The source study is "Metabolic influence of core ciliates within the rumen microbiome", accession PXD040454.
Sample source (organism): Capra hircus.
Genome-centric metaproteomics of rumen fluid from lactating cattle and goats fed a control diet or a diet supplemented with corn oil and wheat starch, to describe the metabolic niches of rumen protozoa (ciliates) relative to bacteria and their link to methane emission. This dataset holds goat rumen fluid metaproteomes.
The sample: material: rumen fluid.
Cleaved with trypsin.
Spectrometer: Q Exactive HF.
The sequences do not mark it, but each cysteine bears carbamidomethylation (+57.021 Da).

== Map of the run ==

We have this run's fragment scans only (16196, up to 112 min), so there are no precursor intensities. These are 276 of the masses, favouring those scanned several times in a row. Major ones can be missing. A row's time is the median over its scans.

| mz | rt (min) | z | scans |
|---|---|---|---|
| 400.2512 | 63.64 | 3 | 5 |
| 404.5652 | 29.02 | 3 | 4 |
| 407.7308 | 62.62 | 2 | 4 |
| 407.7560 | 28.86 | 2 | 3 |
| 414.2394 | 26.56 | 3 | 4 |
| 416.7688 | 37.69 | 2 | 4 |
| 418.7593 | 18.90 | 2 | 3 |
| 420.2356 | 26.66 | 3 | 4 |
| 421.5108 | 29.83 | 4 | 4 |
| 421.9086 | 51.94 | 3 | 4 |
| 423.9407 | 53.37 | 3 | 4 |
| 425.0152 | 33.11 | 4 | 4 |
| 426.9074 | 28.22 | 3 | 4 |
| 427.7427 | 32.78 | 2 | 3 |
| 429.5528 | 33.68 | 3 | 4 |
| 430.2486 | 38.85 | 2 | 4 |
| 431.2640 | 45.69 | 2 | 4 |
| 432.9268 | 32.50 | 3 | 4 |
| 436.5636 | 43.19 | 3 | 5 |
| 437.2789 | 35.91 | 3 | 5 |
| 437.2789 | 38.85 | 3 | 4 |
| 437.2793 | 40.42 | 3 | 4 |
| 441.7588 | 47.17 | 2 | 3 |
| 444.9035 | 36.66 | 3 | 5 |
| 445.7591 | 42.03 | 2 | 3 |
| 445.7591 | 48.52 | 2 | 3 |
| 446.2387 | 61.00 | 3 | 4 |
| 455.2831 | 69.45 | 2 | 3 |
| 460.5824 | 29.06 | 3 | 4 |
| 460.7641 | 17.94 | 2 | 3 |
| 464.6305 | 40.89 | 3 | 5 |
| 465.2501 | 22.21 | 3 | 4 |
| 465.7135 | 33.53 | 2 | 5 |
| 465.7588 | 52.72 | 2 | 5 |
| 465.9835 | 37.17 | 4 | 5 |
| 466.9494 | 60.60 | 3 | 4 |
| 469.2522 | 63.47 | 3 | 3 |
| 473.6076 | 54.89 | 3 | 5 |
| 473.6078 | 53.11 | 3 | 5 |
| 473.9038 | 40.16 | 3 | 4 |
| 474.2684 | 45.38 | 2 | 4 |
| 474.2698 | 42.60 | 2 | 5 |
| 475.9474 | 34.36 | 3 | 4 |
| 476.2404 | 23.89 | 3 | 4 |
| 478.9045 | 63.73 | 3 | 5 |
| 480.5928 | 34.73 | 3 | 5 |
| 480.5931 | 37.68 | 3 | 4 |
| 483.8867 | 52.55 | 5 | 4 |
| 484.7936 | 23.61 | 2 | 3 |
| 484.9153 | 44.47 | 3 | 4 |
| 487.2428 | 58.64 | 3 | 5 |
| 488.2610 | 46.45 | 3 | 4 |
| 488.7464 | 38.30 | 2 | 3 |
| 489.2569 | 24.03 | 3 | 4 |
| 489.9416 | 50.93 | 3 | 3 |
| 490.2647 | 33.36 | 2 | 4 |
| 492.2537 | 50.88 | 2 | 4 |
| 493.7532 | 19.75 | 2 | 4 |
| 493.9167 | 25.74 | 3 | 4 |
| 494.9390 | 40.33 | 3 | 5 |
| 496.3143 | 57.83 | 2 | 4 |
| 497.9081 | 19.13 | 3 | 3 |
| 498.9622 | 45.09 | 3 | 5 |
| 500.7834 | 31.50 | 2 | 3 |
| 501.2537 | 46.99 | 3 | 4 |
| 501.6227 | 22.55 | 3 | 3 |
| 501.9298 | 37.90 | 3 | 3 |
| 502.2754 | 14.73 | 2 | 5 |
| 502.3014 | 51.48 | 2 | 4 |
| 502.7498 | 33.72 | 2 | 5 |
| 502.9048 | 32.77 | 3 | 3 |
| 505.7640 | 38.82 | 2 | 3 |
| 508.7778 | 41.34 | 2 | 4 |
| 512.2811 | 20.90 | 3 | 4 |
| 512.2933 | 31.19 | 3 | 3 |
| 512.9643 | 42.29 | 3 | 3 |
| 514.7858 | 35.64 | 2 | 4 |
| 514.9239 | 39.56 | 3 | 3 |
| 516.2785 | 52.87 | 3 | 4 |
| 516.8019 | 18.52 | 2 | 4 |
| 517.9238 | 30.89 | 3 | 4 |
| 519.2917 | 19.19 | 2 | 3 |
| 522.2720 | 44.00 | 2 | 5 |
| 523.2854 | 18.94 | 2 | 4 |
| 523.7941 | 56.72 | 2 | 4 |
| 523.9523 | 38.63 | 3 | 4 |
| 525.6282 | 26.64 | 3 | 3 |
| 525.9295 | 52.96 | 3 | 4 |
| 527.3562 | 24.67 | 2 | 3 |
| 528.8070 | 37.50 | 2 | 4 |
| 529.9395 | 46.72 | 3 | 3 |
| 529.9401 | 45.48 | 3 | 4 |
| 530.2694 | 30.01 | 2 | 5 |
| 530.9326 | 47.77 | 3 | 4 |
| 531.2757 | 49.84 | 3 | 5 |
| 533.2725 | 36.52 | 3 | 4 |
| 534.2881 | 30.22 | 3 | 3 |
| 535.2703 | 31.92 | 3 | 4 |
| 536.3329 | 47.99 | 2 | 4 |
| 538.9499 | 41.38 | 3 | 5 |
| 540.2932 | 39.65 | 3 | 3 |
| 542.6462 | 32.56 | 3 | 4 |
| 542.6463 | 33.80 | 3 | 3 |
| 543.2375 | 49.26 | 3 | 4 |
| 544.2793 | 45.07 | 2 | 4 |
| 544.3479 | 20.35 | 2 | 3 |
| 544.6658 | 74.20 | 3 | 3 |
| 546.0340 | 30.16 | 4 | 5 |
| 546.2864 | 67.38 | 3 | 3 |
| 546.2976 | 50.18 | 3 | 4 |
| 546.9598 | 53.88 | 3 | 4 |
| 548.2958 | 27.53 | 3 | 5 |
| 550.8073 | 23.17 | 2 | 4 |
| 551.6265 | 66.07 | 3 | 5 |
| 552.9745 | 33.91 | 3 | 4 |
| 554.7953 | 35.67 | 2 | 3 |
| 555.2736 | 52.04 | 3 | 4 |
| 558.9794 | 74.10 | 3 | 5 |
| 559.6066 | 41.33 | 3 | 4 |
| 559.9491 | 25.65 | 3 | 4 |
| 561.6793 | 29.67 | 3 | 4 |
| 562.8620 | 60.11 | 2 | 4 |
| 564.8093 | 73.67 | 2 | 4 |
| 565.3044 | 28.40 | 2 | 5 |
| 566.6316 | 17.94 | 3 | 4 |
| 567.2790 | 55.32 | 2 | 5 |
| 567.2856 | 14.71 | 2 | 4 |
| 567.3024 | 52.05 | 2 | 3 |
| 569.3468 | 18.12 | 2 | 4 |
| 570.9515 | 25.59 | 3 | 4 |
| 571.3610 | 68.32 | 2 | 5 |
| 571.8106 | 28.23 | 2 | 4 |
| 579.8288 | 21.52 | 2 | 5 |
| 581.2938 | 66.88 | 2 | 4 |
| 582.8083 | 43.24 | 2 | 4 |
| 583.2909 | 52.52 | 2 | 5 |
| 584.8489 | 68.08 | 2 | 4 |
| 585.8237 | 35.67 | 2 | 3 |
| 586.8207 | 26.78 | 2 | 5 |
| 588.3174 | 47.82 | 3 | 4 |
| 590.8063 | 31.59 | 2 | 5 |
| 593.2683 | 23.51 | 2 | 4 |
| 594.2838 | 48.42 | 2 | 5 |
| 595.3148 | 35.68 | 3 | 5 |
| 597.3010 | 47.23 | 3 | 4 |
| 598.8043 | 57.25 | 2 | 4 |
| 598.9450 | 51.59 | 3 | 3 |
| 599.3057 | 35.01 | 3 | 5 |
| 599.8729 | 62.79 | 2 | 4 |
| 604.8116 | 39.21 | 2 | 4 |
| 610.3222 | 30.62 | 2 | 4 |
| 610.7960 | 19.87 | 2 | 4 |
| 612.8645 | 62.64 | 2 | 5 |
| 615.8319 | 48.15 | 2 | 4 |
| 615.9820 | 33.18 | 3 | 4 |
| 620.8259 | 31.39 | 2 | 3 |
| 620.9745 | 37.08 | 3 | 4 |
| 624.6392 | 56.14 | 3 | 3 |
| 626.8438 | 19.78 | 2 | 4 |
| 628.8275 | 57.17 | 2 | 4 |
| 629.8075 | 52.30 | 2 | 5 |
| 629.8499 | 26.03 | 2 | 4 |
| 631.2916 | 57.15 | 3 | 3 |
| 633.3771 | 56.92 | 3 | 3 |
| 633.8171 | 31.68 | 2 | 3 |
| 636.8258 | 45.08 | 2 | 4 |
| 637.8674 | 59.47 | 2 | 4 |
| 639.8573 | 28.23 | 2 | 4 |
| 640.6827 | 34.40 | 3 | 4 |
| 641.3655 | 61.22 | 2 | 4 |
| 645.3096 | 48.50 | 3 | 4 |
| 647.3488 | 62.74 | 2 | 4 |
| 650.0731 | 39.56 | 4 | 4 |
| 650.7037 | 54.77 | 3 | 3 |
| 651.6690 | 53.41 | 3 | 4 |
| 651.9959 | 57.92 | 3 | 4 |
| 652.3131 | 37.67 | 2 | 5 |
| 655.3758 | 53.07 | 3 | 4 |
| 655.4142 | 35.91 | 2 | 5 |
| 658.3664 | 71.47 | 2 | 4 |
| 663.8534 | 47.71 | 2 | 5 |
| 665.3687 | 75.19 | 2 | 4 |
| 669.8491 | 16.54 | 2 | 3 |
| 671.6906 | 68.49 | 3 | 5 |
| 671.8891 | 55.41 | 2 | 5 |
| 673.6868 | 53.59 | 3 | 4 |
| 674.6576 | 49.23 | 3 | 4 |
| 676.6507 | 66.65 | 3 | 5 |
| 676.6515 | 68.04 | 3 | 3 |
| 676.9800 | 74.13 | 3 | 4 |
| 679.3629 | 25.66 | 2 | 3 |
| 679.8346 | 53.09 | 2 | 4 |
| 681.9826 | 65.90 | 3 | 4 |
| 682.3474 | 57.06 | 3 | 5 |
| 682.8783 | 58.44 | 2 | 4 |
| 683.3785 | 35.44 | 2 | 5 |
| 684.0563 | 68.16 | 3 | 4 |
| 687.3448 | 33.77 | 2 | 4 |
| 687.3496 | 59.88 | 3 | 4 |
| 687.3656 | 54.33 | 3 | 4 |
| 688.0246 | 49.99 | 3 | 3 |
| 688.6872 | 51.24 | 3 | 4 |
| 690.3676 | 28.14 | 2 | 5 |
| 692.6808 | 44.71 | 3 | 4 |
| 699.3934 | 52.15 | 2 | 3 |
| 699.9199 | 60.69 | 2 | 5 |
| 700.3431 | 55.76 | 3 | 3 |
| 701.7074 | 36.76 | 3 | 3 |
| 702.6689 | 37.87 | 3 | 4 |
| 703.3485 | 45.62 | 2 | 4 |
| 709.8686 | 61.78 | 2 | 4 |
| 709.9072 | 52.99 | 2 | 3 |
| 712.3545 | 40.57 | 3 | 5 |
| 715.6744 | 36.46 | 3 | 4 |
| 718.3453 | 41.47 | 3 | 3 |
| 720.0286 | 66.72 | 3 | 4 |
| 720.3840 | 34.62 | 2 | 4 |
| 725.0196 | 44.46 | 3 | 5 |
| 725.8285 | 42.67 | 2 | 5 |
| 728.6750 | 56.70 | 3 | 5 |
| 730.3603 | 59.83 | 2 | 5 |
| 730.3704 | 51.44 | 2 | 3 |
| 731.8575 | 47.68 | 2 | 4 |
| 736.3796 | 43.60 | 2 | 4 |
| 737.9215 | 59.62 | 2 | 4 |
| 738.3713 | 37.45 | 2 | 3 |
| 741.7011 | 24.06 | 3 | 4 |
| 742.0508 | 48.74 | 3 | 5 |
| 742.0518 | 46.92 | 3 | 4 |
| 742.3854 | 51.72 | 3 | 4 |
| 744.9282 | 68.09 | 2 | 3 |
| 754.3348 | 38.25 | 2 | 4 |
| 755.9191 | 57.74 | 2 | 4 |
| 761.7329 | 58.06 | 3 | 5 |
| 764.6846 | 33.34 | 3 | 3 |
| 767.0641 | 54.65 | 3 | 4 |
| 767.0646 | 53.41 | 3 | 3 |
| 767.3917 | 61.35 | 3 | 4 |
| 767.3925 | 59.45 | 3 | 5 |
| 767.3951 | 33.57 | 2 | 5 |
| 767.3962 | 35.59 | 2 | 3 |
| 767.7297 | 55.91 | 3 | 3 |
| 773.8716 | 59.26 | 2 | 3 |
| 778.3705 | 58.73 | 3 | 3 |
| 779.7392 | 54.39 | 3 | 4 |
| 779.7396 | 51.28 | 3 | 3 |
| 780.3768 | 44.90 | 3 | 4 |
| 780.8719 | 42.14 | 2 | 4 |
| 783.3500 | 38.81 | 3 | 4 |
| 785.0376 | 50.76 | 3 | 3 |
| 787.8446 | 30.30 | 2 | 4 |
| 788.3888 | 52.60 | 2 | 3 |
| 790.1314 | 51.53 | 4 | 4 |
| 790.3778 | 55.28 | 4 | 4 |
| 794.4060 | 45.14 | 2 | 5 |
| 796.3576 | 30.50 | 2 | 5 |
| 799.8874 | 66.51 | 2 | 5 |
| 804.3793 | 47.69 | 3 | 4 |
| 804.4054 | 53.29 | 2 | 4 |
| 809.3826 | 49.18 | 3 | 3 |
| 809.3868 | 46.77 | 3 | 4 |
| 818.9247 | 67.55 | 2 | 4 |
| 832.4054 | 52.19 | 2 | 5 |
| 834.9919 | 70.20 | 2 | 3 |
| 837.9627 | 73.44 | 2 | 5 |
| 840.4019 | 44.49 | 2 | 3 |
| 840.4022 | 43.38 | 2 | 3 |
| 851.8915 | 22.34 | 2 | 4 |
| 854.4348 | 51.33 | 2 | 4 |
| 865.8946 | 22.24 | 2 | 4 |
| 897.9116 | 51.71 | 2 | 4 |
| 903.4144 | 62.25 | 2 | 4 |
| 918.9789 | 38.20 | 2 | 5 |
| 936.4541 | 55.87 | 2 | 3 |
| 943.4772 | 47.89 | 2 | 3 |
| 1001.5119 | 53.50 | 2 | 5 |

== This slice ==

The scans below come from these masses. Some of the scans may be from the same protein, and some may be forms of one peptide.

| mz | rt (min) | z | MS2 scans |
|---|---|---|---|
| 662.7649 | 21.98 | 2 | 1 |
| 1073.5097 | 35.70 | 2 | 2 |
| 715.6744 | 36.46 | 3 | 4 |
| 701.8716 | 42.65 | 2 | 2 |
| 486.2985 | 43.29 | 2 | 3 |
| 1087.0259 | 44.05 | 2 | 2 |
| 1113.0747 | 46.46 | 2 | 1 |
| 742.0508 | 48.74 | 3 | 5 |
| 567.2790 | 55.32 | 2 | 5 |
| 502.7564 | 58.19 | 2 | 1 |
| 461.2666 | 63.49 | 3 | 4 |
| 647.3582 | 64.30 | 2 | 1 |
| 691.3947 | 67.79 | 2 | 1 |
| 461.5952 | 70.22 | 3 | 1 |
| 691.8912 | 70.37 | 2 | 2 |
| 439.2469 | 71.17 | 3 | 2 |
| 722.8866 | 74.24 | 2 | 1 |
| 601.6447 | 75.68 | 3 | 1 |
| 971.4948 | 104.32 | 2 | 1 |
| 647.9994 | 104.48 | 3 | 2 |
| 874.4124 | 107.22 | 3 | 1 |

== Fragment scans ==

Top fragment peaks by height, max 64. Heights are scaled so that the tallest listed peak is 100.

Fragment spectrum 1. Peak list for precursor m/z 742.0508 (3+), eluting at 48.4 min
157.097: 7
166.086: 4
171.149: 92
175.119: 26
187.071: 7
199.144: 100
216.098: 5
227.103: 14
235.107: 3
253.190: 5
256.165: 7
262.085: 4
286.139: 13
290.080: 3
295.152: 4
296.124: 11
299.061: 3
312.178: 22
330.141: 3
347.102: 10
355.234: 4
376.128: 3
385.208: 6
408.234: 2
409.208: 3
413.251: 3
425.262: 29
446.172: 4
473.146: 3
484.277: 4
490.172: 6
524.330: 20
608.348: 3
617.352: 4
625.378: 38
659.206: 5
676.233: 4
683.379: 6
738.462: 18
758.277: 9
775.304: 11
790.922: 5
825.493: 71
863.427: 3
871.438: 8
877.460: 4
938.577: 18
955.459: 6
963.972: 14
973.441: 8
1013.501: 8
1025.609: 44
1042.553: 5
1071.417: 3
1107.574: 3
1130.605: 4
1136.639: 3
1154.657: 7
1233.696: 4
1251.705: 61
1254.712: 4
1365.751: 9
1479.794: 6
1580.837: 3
Peptide candidates:
#1 VVVGECTNNPESISLTVLHR [0.99]
What each peak is:
157.097	int. VG
171.149	a2
175.119	y1
187.071	int. GE
199.144	b2
216.098	int. TN
227.103	int. PE
256.165	int. VVG
262.085	int. CT
286.139	int. VGE
290.080	int. EC
295.152	y2-NH3
312.178	y2
330.141	int. TNN
347.102	int. GEC
355.234	b4
376.128	int. CTN
385.208	int. VVGE
408.234	y3-NH3
413.251	y7^2
425.262	y3
446.172	int. VGEC
484.277	b5
490.172	int. CTNN
524.330	y4
608.348	y5-NH3
617.352	y11-H2O^2
625.378	y5
683.379	y12^2
738.462	y6
790.922	y14^2
825.493	y7
938.577	y8
955.459	y17-NH3^2
963.972	y17^2
973.441	b9
1013.501	y18^2
1025.609	y9
1136.639	y10-H2O
1154.657	y10
1233.696	y11-H2O
1251.705	y11
1365.751	y12
1479.794	y13
1580.837	y14

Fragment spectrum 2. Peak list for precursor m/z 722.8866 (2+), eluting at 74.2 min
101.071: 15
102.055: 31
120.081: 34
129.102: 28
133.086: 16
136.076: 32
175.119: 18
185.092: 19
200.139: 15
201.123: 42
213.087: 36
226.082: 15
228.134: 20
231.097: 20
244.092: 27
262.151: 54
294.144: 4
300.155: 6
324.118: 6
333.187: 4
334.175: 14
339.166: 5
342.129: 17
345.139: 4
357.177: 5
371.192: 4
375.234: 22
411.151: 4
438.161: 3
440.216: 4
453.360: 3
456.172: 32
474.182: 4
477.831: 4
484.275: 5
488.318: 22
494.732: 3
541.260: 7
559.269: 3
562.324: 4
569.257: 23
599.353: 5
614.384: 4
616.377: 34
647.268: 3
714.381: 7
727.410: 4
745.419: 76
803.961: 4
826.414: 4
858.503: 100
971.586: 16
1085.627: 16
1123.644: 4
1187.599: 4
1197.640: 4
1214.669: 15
Peptide candidates:
#1 ETENLLEQLISR [0.99]
What each peak is:
101.071	Imm-Q
102.055	a1
175.119	y1
200.139	int. NL-CO
201.123	int. IS
213.087	b2-H2O
226.082	int. EN-H2O
228.134	int. NL
231.097	b2
244.092	int. EN
262.151	y2
339.166	int. ENL-H2O
342.129	b3-H2O
345.139	int. TEN
357.177	int. ENL
371.192	int. LEQ
375.234	y3
456.172	b4-H2O
474.182	b4
484.275	int. LLEQ
488.318	y4
569.257	b5-H2O
599.353	y5-NH3
616.377	y5
727.410	y6-H2O
745.419	y6
858.503	y7
971.586	y8
1085.627	y9
1197.640	y10-NH3
1214.669	y10

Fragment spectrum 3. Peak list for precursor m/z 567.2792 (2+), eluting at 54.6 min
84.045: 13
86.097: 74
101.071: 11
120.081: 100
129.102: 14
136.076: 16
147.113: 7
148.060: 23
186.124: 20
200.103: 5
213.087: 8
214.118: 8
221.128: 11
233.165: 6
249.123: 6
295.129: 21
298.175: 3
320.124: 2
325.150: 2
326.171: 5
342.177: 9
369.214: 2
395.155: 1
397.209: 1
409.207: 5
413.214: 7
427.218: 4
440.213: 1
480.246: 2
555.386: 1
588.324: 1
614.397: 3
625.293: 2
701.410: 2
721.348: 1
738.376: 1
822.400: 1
Peptide candidates:
#1 NVQAPDITFE [0.99]
What each peak is:
84.045	Imm-E-H2O
86.097	Imm-L/I
101.071	Imm-Q
120.081	Imm-F
148.060	y1
186.124	a2
200.103	int. QA
213.087	int. PD
214.118	b2
221.128	int. TF-CO
249.123	int. TF
295.129	y2
325.150	b3-NH3
326.171	int. PDI
342.177	b3
397.209	int. APDI
413.214	b4
427.218	int. PDIT
625.293	b6
738.376	b7
822.400	b8-NH3

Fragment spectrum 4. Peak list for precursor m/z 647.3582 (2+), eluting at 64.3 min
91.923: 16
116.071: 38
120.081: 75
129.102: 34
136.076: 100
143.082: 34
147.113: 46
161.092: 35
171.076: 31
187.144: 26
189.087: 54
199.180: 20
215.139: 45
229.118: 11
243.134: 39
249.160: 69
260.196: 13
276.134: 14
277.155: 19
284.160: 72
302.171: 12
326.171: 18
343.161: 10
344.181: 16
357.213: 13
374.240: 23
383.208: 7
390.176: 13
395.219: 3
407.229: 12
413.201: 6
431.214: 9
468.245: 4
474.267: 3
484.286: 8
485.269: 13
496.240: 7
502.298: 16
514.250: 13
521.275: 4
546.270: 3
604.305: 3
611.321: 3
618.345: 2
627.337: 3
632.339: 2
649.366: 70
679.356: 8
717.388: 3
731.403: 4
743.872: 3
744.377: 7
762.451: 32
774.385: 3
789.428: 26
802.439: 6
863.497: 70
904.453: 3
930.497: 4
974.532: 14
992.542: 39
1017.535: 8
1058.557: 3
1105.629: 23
Peptide candidates:
#1 STLETIFQNLK [0.99]
What each peak is:
120.081	Imm-F
129.102	y1-H2O
147.113	y1
161.092	a2
171.076	b2-H2O
187.144	int. TL-CO
189.087	b2
215.139	int. TL
243.134	int. LE
260.196	y2
276.134	int. FQ
284.160	b3-H2O
302.171	b3
326.171	int. TLE-H2O
344.181	int. TLE
357.213	y3-NH3
374.240	y3
390.176	int. FQN
413.201	b4-H2O
431.214	b4
484.286	y4-H2O
485.269	y4-NH3
502.298	y4
514.250	b5-H2O
627.337	b6-H2O
632.339	y5-NH3
649.366	y5
762.451	y6
863.497	y7
974.532	y8-H2O
992.542	y8
1105.629	y9

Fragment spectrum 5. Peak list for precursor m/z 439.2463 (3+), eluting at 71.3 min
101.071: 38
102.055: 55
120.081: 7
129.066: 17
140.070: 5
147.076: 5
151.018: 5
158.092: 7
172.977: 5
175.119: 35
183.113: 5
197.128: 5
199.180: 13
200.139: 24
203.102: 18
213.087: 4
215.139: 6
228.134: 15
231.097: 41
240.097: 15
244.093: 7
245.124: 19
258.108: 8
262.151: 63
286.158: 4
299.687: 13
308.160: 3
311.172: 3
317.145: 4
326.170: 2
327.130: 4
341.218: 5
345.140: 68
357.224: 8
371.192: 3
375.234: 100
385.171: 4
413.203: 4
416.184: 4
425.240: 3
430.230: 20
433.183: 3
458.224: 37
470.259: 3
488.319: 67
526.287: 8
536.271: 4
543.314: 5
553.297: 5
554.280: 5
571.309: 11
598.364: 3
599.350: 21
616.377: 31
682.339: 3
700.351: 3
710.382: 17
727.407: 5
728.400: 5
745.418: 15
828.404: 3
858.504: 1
Relative to scan 2, this peptide measures about 129.04 Da lighter. Shared peaks include that scan's y1, y2, y3, y4, y5, y6 and y7. Moved by the same mass: scan 2's b4 to 345.140 (b3 here).
Peptide candidates:
#1 TENLLEQLISR [0.99]
What each peak is:
101.071	Imm-Q
102.055	Imm-E
158.092	y1-NH3
175.119	y1
200.139	int. NL-CO
203.102	a2
213.087	b2-H2O
228.134	int. NL
231.097	b2
240.097	int. EQ-H2O
244.093	int. EN
245.124	y2-NH3
258.108	int. EQ
262.151	y2
299.687	y5-H2O^2
317.145	a3
327.130	b3-H2O
341.218	int. NLL
345.140	b3
357.224	y3-H2O
371.192	int. LEQ
375.234	y3
430.230	a4
458.224	b4
470.259	int. ENLL
488.319	y4
543.314	y9^2
553.297	b5-H2O
554.280	b5-NH3
571.309	b5
598.364	y5-H2O
599.350	y5-NH3
616.377	y5
682.339	b6-H2O
700.351	b6
727.407	y6-H2O
728.400	y6-NH3
745.418	y6
828.404	b7
858.504	y7

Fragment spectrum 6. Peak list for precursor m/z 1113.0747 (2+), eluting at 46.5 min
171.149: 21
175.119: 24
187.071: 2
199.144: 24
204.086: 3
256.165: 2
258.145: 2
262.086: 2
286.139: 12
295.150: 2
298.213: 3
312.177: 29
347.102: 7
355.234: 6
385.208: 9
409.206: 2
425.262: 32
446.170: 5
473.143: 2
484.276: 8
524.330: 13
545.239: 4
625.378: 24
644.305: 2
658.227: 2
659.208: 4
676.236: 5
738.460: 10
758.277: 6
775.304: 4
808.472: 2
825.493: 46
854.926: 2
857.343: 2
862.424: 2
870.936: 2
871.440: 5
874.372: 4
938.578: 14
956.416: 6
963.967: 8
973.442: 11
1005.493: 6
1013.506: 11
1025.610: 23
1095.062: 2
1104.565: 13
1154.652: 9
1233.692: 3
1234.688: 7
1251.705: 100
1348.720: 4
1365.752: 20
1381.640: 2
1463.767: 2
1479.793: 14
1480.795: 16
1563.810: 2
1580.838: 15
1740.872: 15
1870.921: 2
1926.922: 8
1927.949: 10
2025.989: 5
Peptide candidates:
#1 VVVGECTNNPESISLTVLHR isolated at M+1 [0.99]
What each peak is:
171.149	a2
175.119	y1
187.071	int. GE
199.144	b2
256.165	int. VVG
262.086	int. CT
286.139	int. VGE
295.150	y2-NH3
298.213	b3
312.177	y2
347.102	int. GEC
355.234	b4
385.208	int. VVGE
425.262	y3
446.170	int. VGEC
484.276	b5
524.330	y4
625.378	y5
644.305	b6
738.460	y6
808.472	y7-NH3
825.493	y7
862.424	y15-NH3^2
870.936	y15^2
871.440	y15^2+i
938.578	y8
956.416	b9-NH3
963.967	y17^2
973.442	b9
1013.506	y18^2
1025.610	y9
1154.652	y10
1233.692	y11-H2O
1234.688	y11-NH3
1251.705	y11
1348.720	y12-NH3
1365.752	y12
1381.640	b13-H2O
1479.793	y13
1480.795	y13+i
1563.810	y14-NH3
1580.838	y14
1740.872	y15
1926.922	y17
2025.989	y18

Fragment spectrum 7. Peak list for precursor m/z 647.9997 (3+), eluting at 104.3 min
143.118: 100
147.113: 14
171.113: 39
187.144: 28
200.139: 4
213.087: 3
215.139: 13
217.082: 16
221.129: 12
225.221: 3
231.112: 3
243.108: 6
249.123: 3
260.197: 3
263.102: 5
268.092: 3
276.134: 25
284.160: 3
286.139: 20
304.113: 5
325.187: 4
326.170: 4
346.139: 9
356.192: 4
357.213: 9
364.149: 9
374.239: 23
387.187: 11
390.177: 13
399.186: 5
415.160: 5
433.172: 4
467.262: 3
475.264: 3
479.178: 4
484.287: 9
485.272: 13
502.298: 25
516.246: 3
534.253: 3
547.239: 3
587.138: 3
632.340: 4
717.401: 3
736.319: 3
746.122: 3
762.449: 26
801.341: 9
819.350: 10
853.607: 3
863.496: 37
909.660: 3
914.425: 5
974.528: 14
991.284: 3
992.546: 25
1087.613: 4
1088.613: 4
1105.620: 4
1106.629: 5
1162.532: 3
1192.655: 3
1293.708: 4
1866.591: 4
Relative to scan 4, the neutral mass is about 648.28 Da heavier. The peaks in common include that scan's y1, y2, y3, y4, y6, y7, y8 and y9.
Peptide candidates:
#1 GLDTFDSTLETIFQNLK [0.99]
What each peak is:
143.118	a2
147.113	y1
171.113	b2
187.144	int. TL-CO
215.139	int. TL
217.082	int. DT
221.129	int. TF-CO
231.112	int. TF-H2O
243.108	int. QN
249.123	int. TF
260.197	y2
263.102	int. FD
276.134	int. FQ
286.139	b3
304.113	int. DST
325.187	y5^2
346.139	int. DTF-H2O
356.192	int. QNL
357.213	y3-NH3
364.149	int. DTF
374.239	y3
387.187	b4
390.177	int. FQN
479.178	int. DTFD
484.287	y4-H2O
485.272	y4-NH3
502.298	y4
516.246	b5-H2O
534.253	b5
632.340	y5-NH3
736.319	b7
762.449	y6
819.350	b8-H2O
863.496	y7
974.528	y8-H2O
992.546	y8
1087.613	y9-H2O
1088.613	y9-H2O+i
1105.620	y9
1106.629	y9+i
1162.532	b11-H2O
1293.708	y11

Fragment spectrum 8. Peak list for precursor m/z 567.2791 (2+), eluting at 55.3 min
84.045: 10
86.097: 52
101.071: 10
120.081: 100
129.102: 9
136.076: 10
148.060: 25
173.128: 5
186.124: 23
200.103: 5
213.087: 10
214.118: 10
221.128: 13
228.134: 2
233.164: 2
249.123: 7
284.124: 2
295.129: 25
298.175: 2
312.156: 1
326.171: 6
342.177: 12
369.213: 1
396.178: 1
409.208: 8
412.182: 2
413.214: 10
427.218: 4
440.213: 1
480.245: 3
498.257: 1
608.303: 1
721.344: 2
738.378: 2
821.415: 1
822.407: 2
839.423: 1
The same precursor as scan 3. Recurring here: that scan's b2, b3, b4, b7, y1 and y2.
Peptide candidates:
#1 NVQAPDITFE [0.99]
What each peak is:
84.045	Imm-E-H2O
86.097	Imm-L/I
101.071	Imm-Q
120.081	Imm-F
148.060	y1
186.124	a2
200.103	int. QA
213.087	int. PD
214.118	b2
221.128	int. TF-CO
228.134	int. VQ
249.123	int. TF
284.124	int. APD
295.129	y2
326.171	int. PDI
342.177	b3
396.178	y3
412.182	int. QAPD
413.214	b4
427.218	int. PDIT
721.344	y6
738.378	b7
821.415	b8-H2O
839.423	b8

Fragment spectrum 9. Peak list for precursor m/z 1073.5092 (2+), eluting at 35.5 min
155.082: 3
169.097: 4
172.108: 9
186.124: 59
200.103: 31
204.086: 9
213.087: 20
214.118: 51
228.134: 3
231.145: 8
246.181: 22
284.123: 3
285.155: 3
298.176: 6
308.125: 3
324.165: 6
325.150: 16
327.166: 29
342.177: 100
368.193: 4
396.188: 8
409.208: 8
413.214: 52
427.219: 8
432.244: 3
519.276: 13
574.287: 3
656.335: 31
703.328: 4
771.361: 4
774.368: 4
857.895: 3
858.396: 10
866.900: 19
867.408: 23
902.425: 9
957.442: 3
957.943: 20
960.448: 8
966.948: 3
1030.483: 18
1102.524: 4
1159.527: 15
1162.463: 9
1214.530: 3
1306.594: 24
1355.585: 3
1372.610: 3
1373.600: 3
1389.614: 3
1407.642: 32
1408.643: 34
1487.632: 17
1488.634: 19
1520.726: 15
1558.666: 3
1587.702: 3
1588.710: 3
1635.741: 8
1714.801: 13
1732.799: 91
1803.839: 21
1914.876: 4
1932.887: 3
Peptide candidates:
#1 NVQAPDITFEATSDHSADVK isolated at M+1 [0.99]
What each peak is:
169.097	int. AP
172.108	int. QA-CO
186.124	a2
200.103	int. QA
213.087	int. PD
214.118	b2
228.134	int. VQ
246.181	y2
284.123	int. APD
324.165	b3-H2O
325.150	b3-NH3
342.177	b3
396.188	b4-NH3
413.214	b4
427.219	int. PDIT
432.244	y4
519.276	y5
574.287	int. PDITF
656.335	y6
703.328	int. PDITFE
771.361	y7
857.895	y16-H2O^2
858.396	y8
866.900	y16^2
867.408	y16^2+i
902.425	y17^2
957.442	y18-H2O^2
957.943	y18-NH3^2
1030.483	y10
1159.527	y11
1306.594	y12
1389.614	y13-H2O
1407.642	y13
1408.643	y13+i
1520.726	y14
1635.741	y15
1714.801	y16-H2O
1732.799	y16
1803.839	y17
1914.876	y18-NH3

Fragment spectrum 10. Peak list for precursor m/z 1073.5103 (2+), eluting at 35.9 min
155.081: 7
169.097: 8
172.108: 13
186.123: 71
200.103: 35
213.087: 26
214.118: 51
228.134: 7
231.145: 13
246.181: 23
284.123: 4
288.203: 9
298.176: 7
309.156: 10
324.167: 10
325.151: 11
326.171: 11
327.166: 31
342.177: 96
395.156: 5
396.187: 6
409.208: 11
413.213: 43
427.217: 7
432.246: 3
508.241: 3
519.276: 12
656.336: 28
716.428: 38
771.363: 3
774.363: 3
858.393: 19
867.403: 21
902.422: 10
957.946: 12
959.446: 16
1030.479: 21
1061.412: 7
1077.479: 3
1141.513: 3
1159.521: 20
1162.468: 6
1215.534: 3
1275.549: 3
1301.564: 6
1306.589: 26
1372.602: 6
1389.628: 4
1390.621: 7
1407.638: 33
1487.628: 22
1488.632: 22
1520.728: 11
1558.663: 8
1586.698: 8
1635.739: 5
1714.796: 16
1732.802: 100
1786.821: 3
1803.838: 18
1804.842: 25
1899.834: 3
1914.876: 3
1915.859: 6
Peptide candidates:
#1 NVQAPDITFEATSDHSADVK isolated at M+1 [0.99]
What each peak is:
169.097	int. AP
172.108	int. QA-CO
186.123	a2
200.103	int. QA
213.087	int. PD
214.118	b2
228.134	int. VQ
246.181	y2
284.123	int. APD
324.167	b3-H2O
325.151	b3-NH3
326.171	int. PDI
342.177	b3
396.187	b4-NH3
413.213	b4
427.217	int. PDIT
432.246	y4
519.276	y5
656.336	y6
771.363	y7
858.393	y8
902.422	y17^2
957.946	y18-NH3^2
959.446	y9
1030.479	y10
1141.513	y11-H2O
1159.521	y11
1306.589	y12
1389.628	y13-H2O
1390.621	y13-NH3
1407.638	y13
1520.728	y14
1635.739	y15
1714.796	y16-H2O
1732.802	y16
1786.821	y17-NH3
1803.838	y17
1804.842	y17+i
1899.834	b18
1914.876	y18-NH3

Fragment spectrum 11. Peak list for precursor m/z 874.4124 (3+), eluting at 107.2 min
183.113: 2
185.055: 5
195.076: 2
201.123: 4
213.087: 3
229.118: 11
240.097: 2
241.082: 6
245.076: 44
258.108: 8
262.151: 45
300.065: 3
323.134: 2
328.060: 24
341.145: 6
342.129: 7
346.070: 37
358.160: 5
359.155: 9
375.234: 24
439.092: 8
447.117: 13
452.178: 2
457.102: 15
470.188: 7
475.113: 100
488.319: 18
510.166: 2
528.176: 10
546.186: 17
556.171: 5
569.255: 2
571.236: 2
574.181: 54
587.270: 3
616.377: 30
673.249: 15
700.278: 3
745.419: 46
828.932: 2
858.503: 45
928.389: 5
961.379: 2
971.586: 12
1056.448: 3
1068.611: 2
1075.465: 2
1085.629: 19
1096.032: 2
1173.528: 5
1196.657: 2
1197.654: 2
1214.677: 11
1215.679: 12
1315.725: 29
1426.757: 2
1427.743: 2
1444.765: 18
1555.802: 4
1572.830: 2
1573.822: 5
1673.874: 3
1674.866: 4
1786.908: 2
Compared with scan 2, the neutral mass is about 1176.46 Da heavier. The peaks in common include scan 2's y3, y4, y5, y6, y7, y8, y9 and y10.
Peptide candidates:
#1 CSDEVVEETQETENLLEQLISR [0.99]
What each peak is:
262.151	y2
341.145	int. ETQ-H2O
358.160	int. VEE
359.155	int. ETQ
375.234	y3
488.319	y4
616.377	y5
745.419	y6
828.932	y14-NH3^2
858.503	y7
971.586	y8
1068.611	y9-NH3
1085.629	y9
1196.657	y10-H2O
1197.654	y10-NH3
1214.677	y10
1215.679	y10+i
1315.725	y11
1426.757	y12-H2O
1427.743	y12-NH3
1444.765	y12
1555.802	y13-NH3
1572.830	y13
1673.874	y14
1674.866	y14+i

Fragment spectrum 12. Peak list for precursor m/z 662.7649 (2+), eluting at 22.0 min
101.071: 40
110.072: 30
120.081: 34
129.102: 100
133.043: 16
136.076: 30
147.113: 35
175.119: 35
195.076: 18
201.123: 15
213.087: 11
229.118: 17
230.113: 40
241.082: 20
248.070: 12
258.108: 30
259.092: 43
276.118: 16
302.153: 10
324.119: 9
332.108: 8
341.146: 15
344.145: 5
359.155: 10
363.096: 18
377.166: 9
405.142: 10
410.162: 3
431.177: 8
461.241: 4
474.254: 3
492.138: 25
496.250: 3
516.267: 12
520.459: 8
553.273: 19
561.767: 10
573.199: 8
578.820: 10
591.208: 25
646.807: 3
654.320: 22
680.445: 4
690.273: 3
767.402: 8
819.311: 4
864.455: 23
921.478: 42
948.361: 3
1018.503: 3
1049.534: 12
Peptide candidates:
#1 CSDEVVEETQE [0.99]
What each peak is:
101.071	Imm-Q
133.043	a1
248.070	b2
258.108	y2-H2O
259.092	y2-NH3
276.118	y2
332.108	int. SDE
344.145	int. DEV
359.155	y3-H2O
363.096	b3
377.166	y3
431.177	int. SDEV
492.138	b4
573.199	b5-H2O
591.208	b5
690.273	b6
819.311	b7
948.361	b8

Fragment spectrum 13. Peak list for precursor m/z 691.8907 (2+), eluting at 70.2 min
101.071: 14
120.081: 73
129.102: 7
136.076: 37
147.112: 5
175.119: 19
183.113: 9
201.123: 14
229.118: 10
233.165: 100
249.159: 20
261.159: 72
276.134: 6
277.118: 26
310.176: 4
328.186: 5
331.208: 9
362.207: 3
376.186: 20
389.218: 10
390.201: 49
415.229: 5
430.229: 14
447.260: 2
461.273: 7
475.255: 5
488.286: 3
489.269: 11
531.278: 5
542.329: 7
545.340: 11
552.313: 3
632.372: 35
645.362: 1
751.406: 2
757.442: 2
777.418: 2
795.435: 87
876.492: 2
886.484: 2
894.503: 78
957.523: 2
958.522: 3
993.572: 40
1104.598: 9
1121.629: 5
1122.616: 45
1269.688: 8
Peptide candidates:
#1 IFQ(deam)VVYSLTGVR [0.99]
What each peak is:
120.081	Imm-F
136.076	Imm-Y
175.119	y1
183.113	int. SL-H2O
201.123	int. SL
229.118	int. Q(deam)V
233.165	a2
261.159	b2
277.118	int. FQ(deam)
328.186	int. Q(deam)VV
331.208	y3
362.207	a3
376.186	int. FQ(deam)V
389.218	y7-H2O^2
390.201	b3
415.229	y4-NH3
461.273	a4
475.255	int. FQ(deam)VV
488.286	y9-H2O^2
489.269	b4
545.340	y5
632.372	y6
751.406	b6
777.418	y7-H2O
795.435	y7
876.492	y8-H2O
894.503	y8
993.572	y9
1104.598	y10-H2O
1122.616	y10
1269.688	y11

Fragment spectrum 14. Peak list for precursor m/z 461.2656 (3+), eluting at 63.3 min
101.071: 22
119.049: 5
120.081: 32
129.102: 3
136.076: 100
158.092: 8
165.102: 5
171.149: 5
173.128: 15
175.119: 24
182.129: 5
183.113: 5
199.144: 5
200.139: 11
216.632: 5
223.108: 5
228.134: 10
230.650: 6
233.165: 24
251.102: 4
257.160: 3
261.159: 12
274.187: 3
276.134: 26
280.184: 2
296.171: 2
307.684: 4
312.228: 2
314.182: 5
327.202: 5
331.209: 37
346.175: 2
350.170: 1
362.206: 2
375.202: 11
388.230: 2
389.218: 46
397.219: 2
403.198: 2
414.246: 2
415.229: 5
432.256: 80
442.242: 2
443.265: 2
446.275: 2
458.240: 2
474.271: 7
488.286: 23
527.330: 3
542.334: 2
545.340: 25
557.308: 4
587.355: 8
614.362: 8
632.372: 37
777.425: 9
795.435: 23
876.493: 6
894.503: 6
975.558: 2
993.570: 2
Compared with scan 13, this peptide measures about 0.99 Da lighter. Recurring here: scan 13's b2, y1, y3, y5, y6, y7, y8 and y9. Shifted by that mass: scan 13's b3 to 389.218, b4 to 488.286.
Peptide candidates:
#1 IFQVVYSLTGVR [0.99]
What each peak is:
101.071	Imm-Q
120.081	Imm-F
136.076	Imm-Y
158.092	y1-NH3
171.149	int. VV-CO
175.119	y1
199.144	int. VV
200.139	int. QV-CO
216.632	y4^2
223.108	int. YS-CO
228.134	int. QV
233.165	a2
251.102	int. YS
257.160	y2-NH3
261.159	b2
274.187	y2
276.134	int. FQ
307.684	y6-H2O^2
314.182	y3-NH3
327.202	int. QVV
331.209	y3
350.170	int. VYS
362.206	int. VVY
375.202	int. FQV
389.218	b3
414.246	y4-H2O
415.229	y4-NH3
432.256	y4
474.271	int. FQVV
488.286	b4
527.330	y5-H2O
545.340	y5
587.355	b5
614.362	y6-H2O
632.372	y6
777.425	y7-H2O
795.435	y7
876.493	y8-H2O
894.503	y8
975.558	y9-H2O
993.570	y9

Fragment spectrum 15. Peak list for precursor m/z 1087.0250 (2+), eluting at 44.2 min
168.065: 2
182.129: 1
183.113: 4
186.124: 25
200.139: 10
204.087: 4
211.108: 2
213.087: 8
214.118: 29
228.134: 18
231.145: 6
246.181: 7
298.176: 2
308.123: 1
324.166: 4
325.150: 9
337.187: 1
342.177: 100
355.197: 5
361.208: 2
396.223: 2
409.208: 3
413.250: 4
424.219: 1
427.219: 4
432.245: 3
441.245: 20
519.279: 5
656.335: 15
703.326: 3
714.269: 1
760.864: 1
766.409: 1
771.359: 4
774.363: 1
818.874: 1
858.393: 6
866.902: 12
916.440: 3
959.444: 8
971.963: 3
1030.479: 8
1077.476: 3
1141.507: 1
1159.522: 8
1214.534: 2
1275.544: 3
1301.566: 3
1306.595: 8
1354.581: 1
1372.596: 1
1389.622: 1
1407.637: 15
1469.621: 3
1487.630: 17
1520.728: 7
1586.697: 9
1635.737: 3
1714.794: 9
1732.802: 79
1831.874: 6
Peptide candidates:
#1 NVQVPDITFEATSDHSADVK [0.99]
What each peak is:
186.124	a2
200.139	int. VQ-CO
213.087	int. PD
214.118	b2
228.134	int. VQ
246.181	y2
324.166	b3-H2O
325.150	b3-NH3
342.177	b3
361.208	y3
413.250	a4
424.219	b4-NH3
427.219	int. PDIT
432.245	y4
441.245	b4
519.279	y5
656.335	y6
703.326	int. PDITFE
760.864	y14^2
766.409	b7
771.359	y7
858.393	y8
866.902	y16^2
916.440	y17^2
959.444	y9
971.963	y18-NH3^2
1030.479	y10
1141.507	y11-H2O
1159.522	y11
1306.595	y12
1389.622	y13-H2O
1407.637	y13
1520.728	y14
1635.737	y15
1714.794	y16-H2O
1732.802	y16
1831.874	y17

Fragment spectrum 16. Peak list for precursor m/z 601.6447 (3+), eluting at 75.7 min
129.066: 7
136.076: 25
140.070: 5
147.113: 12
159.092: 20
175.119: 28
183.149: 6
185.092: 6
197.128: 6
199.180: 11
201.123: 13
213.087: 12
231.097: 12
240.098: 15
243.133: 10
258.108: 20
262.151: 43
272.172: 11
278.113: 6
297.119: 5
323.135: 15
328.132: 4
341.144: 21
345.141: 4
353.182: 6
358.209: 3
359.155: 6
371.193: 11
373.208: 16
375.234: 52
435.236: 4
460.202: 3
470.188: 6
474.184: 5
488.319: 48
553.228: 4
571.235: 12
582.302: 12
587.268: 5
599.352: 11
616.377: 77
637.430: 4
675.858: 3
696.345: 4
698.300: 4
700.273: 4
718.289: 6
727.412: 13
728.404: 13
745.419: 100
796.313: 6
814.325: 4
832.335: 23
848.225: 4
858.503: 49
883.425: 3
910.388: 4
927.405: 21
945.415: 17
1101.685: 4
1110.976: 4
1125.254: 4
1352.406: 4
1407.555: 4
Compared with scan 2, this peptide measures about 358.15 Da heavier. Shared peaks include scan 2's b2, y1, y2, y3, y4, y5, y6 and y7. Moved by the same mass: scan 2's b4 to 832.335 (b7 here).
Peptide candidates:
#1 ETQETENLLEQLISR [0.99]
What each peak is:
175.119	y1
201.123	int. IS
213.087	b2-H2O
231.097	b2
240.098	int. QE-H2O
243.133	int. LE
258.108	int. QE
262.151	y2
341.144	b3-H2O
345.141	int. TEN
353.182	int. LEQ-H2O
358.209	y3-NH3
359.155	b3
371.193	int. LEQ
375.234	y3
460.202	int. TQET
470.188	b4-H2O
474.184	int. ETEN
488.319	y4
571.235	b5-H2O
599.352	y5-NH3
616.377	y5
700.273	b6-H2O
718.289	b6
727.412	y6-H2O
745.419	y6
814.325	b7-H2O
832.335	b7
858.503	y7
927.405	b8-H2O
945.415	b8

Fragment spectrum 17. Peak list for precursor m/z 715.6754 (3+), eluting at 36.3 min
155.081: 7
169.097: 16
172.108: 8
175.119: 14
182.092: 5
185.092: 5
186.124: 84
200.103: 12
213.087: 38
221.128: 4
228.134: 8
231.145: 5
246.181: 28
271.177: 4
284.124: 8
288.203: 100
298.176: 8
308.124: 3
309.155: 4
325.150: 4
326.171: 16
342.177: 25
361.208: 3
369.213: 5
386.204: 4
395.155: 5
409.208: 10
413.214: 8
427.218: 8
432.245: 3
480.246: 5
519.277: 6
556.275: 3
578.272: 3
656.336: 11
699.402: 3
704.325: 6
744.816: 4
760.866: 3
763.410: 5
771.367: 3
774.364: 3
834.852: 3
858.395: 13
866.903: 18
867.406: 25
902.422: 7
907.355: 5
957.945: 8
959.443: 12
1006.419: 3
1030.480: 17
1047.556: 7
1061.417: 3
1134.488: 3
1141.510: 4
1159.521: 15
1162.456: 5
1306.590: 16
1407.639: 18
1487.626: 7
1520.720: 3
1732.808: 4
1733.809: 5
Compared with scan 3, this peptide measures about 1011.46 Da heavier. Shared peaks include that scan's b3 and b4. Moved by the same mass: scan 3's y1 to 1159.521 (y11 here), y2 to 1306.590 (y12 here).
Peptide candidates:
#1 NVQAPDITFEATSDHSADVK [0.99]
What each peak is:
169.097	int. AP
172.108	int. QA-CO
185.092	int. PD-CO
186.124	a2
200.103	int. QA
213.087	int. PD
228.134	int. VQ
246.181	y2
284.124	int. APD
325.150	b3-NH3
326.171	int. PDI
342.177	b3
361.208	y3
413.214	b4
427.218	int. PDIT
432.245	y4
519.277	y5
656.336	y6
704.325	y13^2
760.866	y14^2
771.367	y7
858.395	y8
866.903	y16^2
867.406	y16^2+i
902.422	y17^2
957.945	y18-NH3^2
959.443	y9
1030.480	y10
1141.510	y11-H2O
1159.521	y11
1306.590	y12
1407.639	y13
1520.720	y14
1732.808	y16
1733.809	y16+i

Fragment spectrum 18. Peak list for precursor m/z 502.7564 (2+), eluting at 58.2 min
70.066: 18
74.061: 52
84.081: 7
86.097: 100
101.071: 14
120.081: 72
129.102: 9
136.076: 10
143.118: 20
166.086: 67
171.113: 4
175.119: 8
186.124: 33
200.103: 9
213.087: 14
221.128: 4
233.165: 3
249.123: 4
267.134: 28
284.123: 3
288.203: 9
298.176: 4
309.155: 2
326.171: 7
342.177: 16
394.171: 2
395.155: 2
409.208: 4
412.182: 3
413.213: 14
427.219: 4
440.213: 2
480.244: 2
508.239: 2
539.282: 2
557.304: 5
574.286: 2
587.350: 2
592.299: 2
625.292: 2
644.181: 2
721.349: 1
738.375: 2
Against scan 8, the neutral mass is about 129.05 Da lighter. Shared peaks include scan 8's b3, b4 and b7. Shifted by that mass: scan 8's y2 to 166.086 (y1 here), y3 to 267.134 (y2 here), y6 to 592.299 (y5 here).
Peptide candidates:
#1 NVQAPDITF [0.98]
What each peak is:
70.066	Imm-P
74.061	Imm-T
86.097	Imm-L/I
101.071	Imm-Q
120.081	Imm-F
166.086	y1
186.124	a2
200.103	int. QA
213.087	int. PD
249.123	y2-H2O
267.134	y2
284.123	int. APD
326.171	int. PDI
342.177	b3
412.182	int. QAPD
413.213	b4
427.219	int. PDIT
574.286	y5-H2O
592.299	y5
625.292	b6
721.349	b7-NH3
738.375	b7

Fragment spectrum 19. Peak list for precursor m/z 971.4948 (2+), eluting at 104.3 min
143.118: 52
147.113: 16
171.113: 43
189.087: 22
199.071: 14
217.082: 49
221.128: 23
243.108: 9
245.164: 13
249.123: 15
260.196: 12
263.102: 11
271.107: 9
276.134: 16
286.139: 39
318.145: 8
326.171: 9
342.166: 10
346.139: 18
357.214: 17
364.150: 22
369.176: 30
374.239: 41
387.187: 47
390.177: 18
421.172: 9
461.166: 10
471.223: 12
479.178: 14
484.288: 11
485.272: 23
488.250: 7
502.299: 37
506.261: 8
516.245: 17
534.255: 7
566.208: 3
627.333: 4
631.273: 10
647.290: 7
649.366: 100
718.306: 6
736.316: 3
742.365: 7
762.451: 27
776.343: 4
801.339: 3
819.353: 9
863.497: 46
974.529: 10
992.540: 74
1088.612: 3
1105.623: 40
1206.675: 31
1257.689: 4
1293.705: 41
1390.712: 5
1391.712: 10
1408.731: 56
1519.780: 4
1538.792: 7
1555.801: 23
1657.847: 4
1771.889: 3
The same neutral mass as scan 7, in a different charge state and at about the same time. The peaks in common include scan 7's y2, y3, y4, y6, y7, y8, y9 and y11.
Peptide candidates:
#1 GLDTFDSTLETIFQNLK [0.99]
What each peak is:
143.118	a2
147.113	y1
171.113	b2
189.087	int. ST
199.071	int. DT-H2O
217.082	int. DT
221.128	int. TF-CO
243.108	int. QN
249.123	int. TF
260.196	y2
263.102	int. FD
276.134	int. FQ
286.139	b3
346.139	int. DTF-H2O
357.214	y3-NH3
364.150	int. DTF
369.176	b4-H2O
374.239	y3
387.187	b4
390.177	int. FQN
479.178	int. DTFD
484.288	y4-H2O
485.272	y4-NH3
502.299	y4
506.261	a5
516.245	b5-H2O
534.255	b5
631.273	b6-H2O
649.366	y5
718.306	b7-H2O
736.316	b7
762.451	y6
819.353	b8-H2O
863.497	y7
974.529	y8-H2O
992.540	y8
1105.623	y9
1206.675	y10
1293.705	y11
1390.712	y12-H2O
1391.712	y12-NH3
1408.731	y12
1555.801	y13
1771.889	y15

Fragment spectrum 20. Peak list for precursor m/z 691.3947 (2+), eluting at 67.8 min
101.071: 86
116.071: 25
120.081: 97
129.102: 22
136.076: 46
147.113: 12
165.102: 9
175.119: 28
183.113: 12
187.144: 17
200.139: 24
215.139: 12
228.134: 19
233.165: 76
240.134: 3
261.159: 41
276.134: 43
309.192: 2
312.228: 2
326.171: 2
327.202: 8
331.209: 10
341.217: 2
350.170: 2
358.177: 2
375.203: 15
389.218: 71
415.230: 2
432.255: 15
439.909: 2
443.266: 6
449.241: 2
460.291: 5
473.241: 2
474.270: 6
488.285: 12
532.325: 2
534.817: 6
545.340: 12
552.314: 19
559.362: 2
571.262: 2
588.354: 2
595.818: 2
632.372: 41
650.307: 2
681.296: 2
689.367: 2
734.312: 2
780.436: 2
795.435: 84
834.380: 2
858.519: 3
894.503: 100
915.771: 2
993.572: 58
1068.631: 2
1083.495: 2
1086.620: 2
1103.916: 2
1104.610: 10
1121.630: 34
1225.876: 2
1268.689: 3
The same neutral mass as scan 14, in a different charge state, but 4 min later. The peaks in common include that scan's y1, y3, y4, y5, y6, y7, y8 and y9.
Peptide candidates:
#1 IFQVVYSLTGVR [0.99]
What each peak is:
101.071	Imm-Q
120.081	Imm-F
136.076	Imm-Y
175.119	y1
187.144	int. LT-CO
200.139	int. QV-CO
215.139	int. LT
228.134	int. QV
233.165	a2
261.159	b2
276.134	int. FQ
327.202	int. QVV
331.209	y3
350.170	int. VYS
375.203	int. FQV
389.218	b3
415.230	y4-NH3
432.255	y4
449.241	int. VVYS
460.291	a4
474.270	int. FQVV
488.285	b4
545.340	y5
552.314	y10-H2O^2
632.372	y6
795.435	y7
894.503	y8
993.572	y9
1104.610	y10-NH3
1121.630	y10
1268.689	y11

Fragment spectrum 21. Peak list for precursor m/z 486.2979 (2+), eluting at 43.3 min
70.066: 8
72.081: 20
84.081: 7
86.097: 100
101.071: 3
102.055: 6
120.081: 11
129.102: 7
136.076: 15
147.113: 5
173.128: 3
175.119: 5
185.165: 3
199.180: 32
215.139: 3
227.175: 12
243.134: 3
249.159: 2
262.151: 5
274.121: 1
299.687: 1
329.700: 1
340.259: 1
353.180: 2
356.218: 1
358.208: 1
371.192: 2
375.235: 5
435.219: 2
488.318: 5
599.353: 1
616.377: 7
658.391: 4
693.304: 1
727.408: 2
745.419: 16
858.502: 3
Compared with scan 5, the neutral mass is about 344.14 Da lighter. Shared peaks include scan 5's y1, y2, y3, y4, y5, y6 and y7. Shifted by that mass: scan 5's b5 to 227.175 (b2 here), b6 to 356.218 (b3 here).
Peptide candidates:
#1 LLEQLISR [0.99]
What each peak is:
86.097	Imm-L/I
101.071	Imm-Q
102.055	Imm-E
175.119	y1
199.180	a2
215.139	int. LE-CO
227.175	b2
243.134	int. LE
262.151	y2
299.687	y5-H2O^2
353.180	int. LEQ-H2O
356.218	b3
358.208	y3-NH3
371.192	int. LEQ
375.235	y3
488.318	y4
599.353	y5-NH3
616.377	y5
727.408	y6-H2O
745.419	y6
858.502	y7

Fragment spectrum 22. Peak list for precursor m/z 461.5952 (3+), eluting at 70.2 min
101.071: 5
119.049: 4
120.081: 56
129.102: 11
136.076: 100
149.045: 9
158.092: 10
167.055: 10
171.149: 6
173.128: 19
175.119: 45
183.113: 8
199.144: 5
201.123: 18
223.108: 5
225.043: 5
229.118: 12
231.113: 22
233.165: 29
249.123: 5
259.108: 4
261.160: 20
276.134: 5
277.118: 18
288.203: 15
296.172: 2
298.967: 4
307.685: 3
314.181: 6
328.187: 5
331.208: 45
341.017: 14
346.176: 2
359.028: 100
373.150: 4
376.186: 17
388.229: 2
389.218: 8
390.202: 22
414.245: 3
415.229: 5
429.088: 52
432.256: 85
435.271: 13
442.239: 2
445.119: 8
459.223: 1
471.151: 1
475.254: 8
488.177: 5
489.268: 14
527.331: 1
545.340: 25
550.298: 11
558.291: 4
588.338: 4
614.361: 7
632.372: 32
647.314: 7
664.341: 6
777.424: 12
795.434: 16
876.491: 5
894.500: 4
Same neutral mass as scan 13, at another charge and at about the same time. Recurring here: scan 13's b3, b4, y1, y3, y5, y6, y7 and y8.
Peptide candidates:
#1 IFQ(deam)VVYSLTGVR [0.98]
What each peak is:
120.081	Imm-F
136.076	Imm-Y
158.092	y1-NH3
171.149	int. VV-CO
173.128	int. SL-CO
175.119	y1
183.113	int. SL-H2O
199.144	int. VV
201.123	int. SL
229.118	int. Q(deam)V
233.165	a2
249.123	int. FQ(deam)-CO
261.160	b2
277.118	int. FQ(deam)
307.685	y6-H2O^2
314.181	y3-NH3
328.187	int. Q(deam)VV
331.208	y3
376.186	int. FQ(deam)V
389.218	y7-H2O^2
390.202	b3
414.245	y4-H2O
415.229	y4-NH3
432.256	y4
475.254	int. FQ(deam)VV
489.268	b4
527.331	y5-H2O
545.340	y5
588.338	b5
614.361	y6-H2O
632.372	y6
777.424	y7-H2O
795.434	y7
876.491	y8-H2O
894.500	y8

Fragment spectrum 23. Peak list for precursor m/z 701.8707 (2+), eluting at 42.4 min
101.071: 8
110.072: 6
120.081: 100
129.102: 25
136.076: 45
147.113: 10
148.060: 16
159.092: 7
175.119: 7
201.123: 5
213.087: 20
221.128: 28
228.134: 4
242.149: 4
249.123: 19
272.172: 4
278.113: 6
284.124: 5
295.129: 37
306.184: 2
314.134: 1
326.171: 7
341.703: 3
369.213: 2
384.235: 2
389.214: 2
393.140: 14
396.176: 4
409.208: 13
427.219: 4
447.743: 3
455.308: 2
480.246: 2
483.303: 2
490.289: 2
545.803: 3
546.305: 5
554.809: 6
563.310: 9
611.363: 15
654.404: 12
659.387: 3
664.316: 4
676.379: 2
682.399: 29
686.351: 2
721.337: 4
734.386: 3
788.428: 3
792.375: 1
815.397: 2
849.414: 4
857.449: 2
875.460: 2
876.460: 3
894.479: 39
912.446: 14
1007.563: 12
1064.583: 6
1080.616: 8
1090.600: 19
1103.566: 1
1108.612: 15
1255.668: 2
Relative to scan 3, the neutral mass is about 269.18 Da heavier. The peaks in common include that scan's y1 and y2. Shifted by that mass: that scan's b2 to 483.303 (b4 here), b3 to 611.363 (b5 here), b4 to 682.399 (b6 here), b6 to 894.479 (b8 here), b7 to 1007.563 (b9 here).
Peptide candidates:
#1 IRNVQAPDITFE [0.99]
What each peak is:
101.071	Imm-Q
120.081	Imm-F
148.060	y1
213.087	int. PD
221.128	int. TF-CO
228.134	int. VQ
249.123	int. TF
284.124	int. APD
295.129	y2
326.171	int. PDI
341.703	b6^2
384.235	b3
396.176	y3
427.219	int. PDIT
447.743	b8^2
455.308	a4
483.303	b4
545.803	b10-H2O^2
554.809	b10^2
611.363	b5
654.404	a6
682.399	b6
721.337	y6
792.375	y7
876.460	b8-H2O
894.479	b8
1007.563	b9
1080.616	a10
1090.600	b10-H2O
1108.612	b10
1255.668	b11

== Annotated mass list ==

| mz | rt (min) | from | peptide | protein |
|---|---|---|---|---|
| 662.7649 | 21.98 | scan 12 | CSDEVVEETQE | Lipid-binding serum glycoprotein N-terminal domain-containing protein (A0A452FIU2) |
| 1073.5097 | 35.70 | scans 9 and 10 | NVQAPDITFEATSDHSADVK isolated at M+1 | a variant or close relative of Lipid-binding serum glycoprotein N-terminal domain-containing protein (A0A452FIU2) |
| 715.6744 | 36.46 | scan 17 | NVQAPDITFEATSDHSADVK | a variant or close relative of Lipid-binding serum glycoprotein N-terminal domain-containing protein (A0A452FIU2) |
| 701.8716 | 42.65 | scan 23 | IRNVQAPDITFE | a variant or close relative of Lipid-binding serum glycoprotein N-terminal domain-containing protein (A0A452FIU2) |
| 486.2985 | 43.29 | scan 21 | LLEQLISR | Lipid-binding serum glycoprotein N-terminal domain-containing protein (A0A452FIU2) |
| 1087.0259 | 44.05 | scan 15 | NVQVPDITFEATSDHSADVK | Lipid-binding serum glycoprotein N-terminal domain-containing protein (A0A452FIU2) |
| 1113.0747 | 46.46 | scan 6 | VVVGECTNNPESISLTVLHR isolated at M+1 | Lipid-binding serum glycoprotein N-terminal domain-containing protein (A0A452FIU2) |
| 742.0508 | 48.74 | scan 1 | VVVGECTNNPESISLTVLHR | Lipid-binding serum glycoprotein N-terminal domain-containing protein (A0A452FIU2) |
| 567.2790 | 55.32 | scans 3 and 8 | NVQAPDITFE | a variant or close relative of Lipid-binding serum glycoprotein N-terminal domain-containing protein (A0A452FIU2) |
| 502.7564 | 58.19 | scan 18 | NVQAPDITF | a variant or close relative of Lipid-binding serum glycoprotein N-terminal domain-containing protein (A0A452FIU2) |
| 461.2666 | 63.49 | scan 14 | IFQVVYSLTGVR | Lipid-binding serum glycoprotein N-terminal domain-containing protein (A0A452FIU2) |
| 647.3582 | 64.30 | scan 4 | STLETIFQNLK | Lipid-binding serum glycoprotein N-terminal domain-containing protein (A0A452FIU2) |
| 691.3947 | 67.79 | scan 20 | IFQVVYSLTGVR | Lipid-binding serum glycoprotein N-terminal domain-containing protein (A0A452FIU2) |
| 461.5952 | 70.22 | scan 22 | IFQ(deam)VVYSLTGVR | Lipid-binding serum glycoprotein N-terminal domain-containing protein (A0A452FIU2) |
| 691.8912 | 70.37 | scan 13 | IFQ(deam)VVYSLTGVR | Lipid-binding serum glycoprotein N-terminal domain-containing protein (A0A452FIU2) |
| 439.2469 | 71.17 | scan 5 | TENLLEQLISR | Lipid-binding serum glycoprotein N-terminal domain-containing protein (A0A452FIU2) |
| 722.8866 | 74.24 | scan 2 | ETENLLEQLISR | Lipid-binding serum glycoprotein N-terminal domain-containing protein (A0A452FIU2) |
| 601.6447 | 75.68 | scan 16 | ETQETENLLEQLISR | Lipid-binding serum glycoprotein N-terminal domain-containing protein (A0A452FIU2) |
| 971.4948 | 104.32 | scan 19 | GLDTFDSTLETIFQNLK | Lipid-binding serum glycoprotein N-terminal domain-containing protein (A0A452FIU2) |
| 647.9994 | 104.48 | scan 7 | GLDTFDSTLETIFQNLK | Lipid-binding serum glycoprotein N-terminal domain-containing protein (A0A452FIU2) |
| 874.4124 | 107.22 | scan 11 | CSDEVVEETQETENLLEQLISR | Lipid-binding serum glycoprotein N-terminal domain-containing protein (A0A452FIU2) |

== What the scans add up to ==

- Scans 1, 2, 3, 4, 5, 6, 7, 8, 9, 10, 11, 12, 13, 14, 15, 16, 17, 18, 19, 20, 21, 22 and 23: 15 peptides of Lipid-binding serum glycoprotein N-terminal domain-containing protein (LOC102170799, A0A452FIU2) or of its close relatives.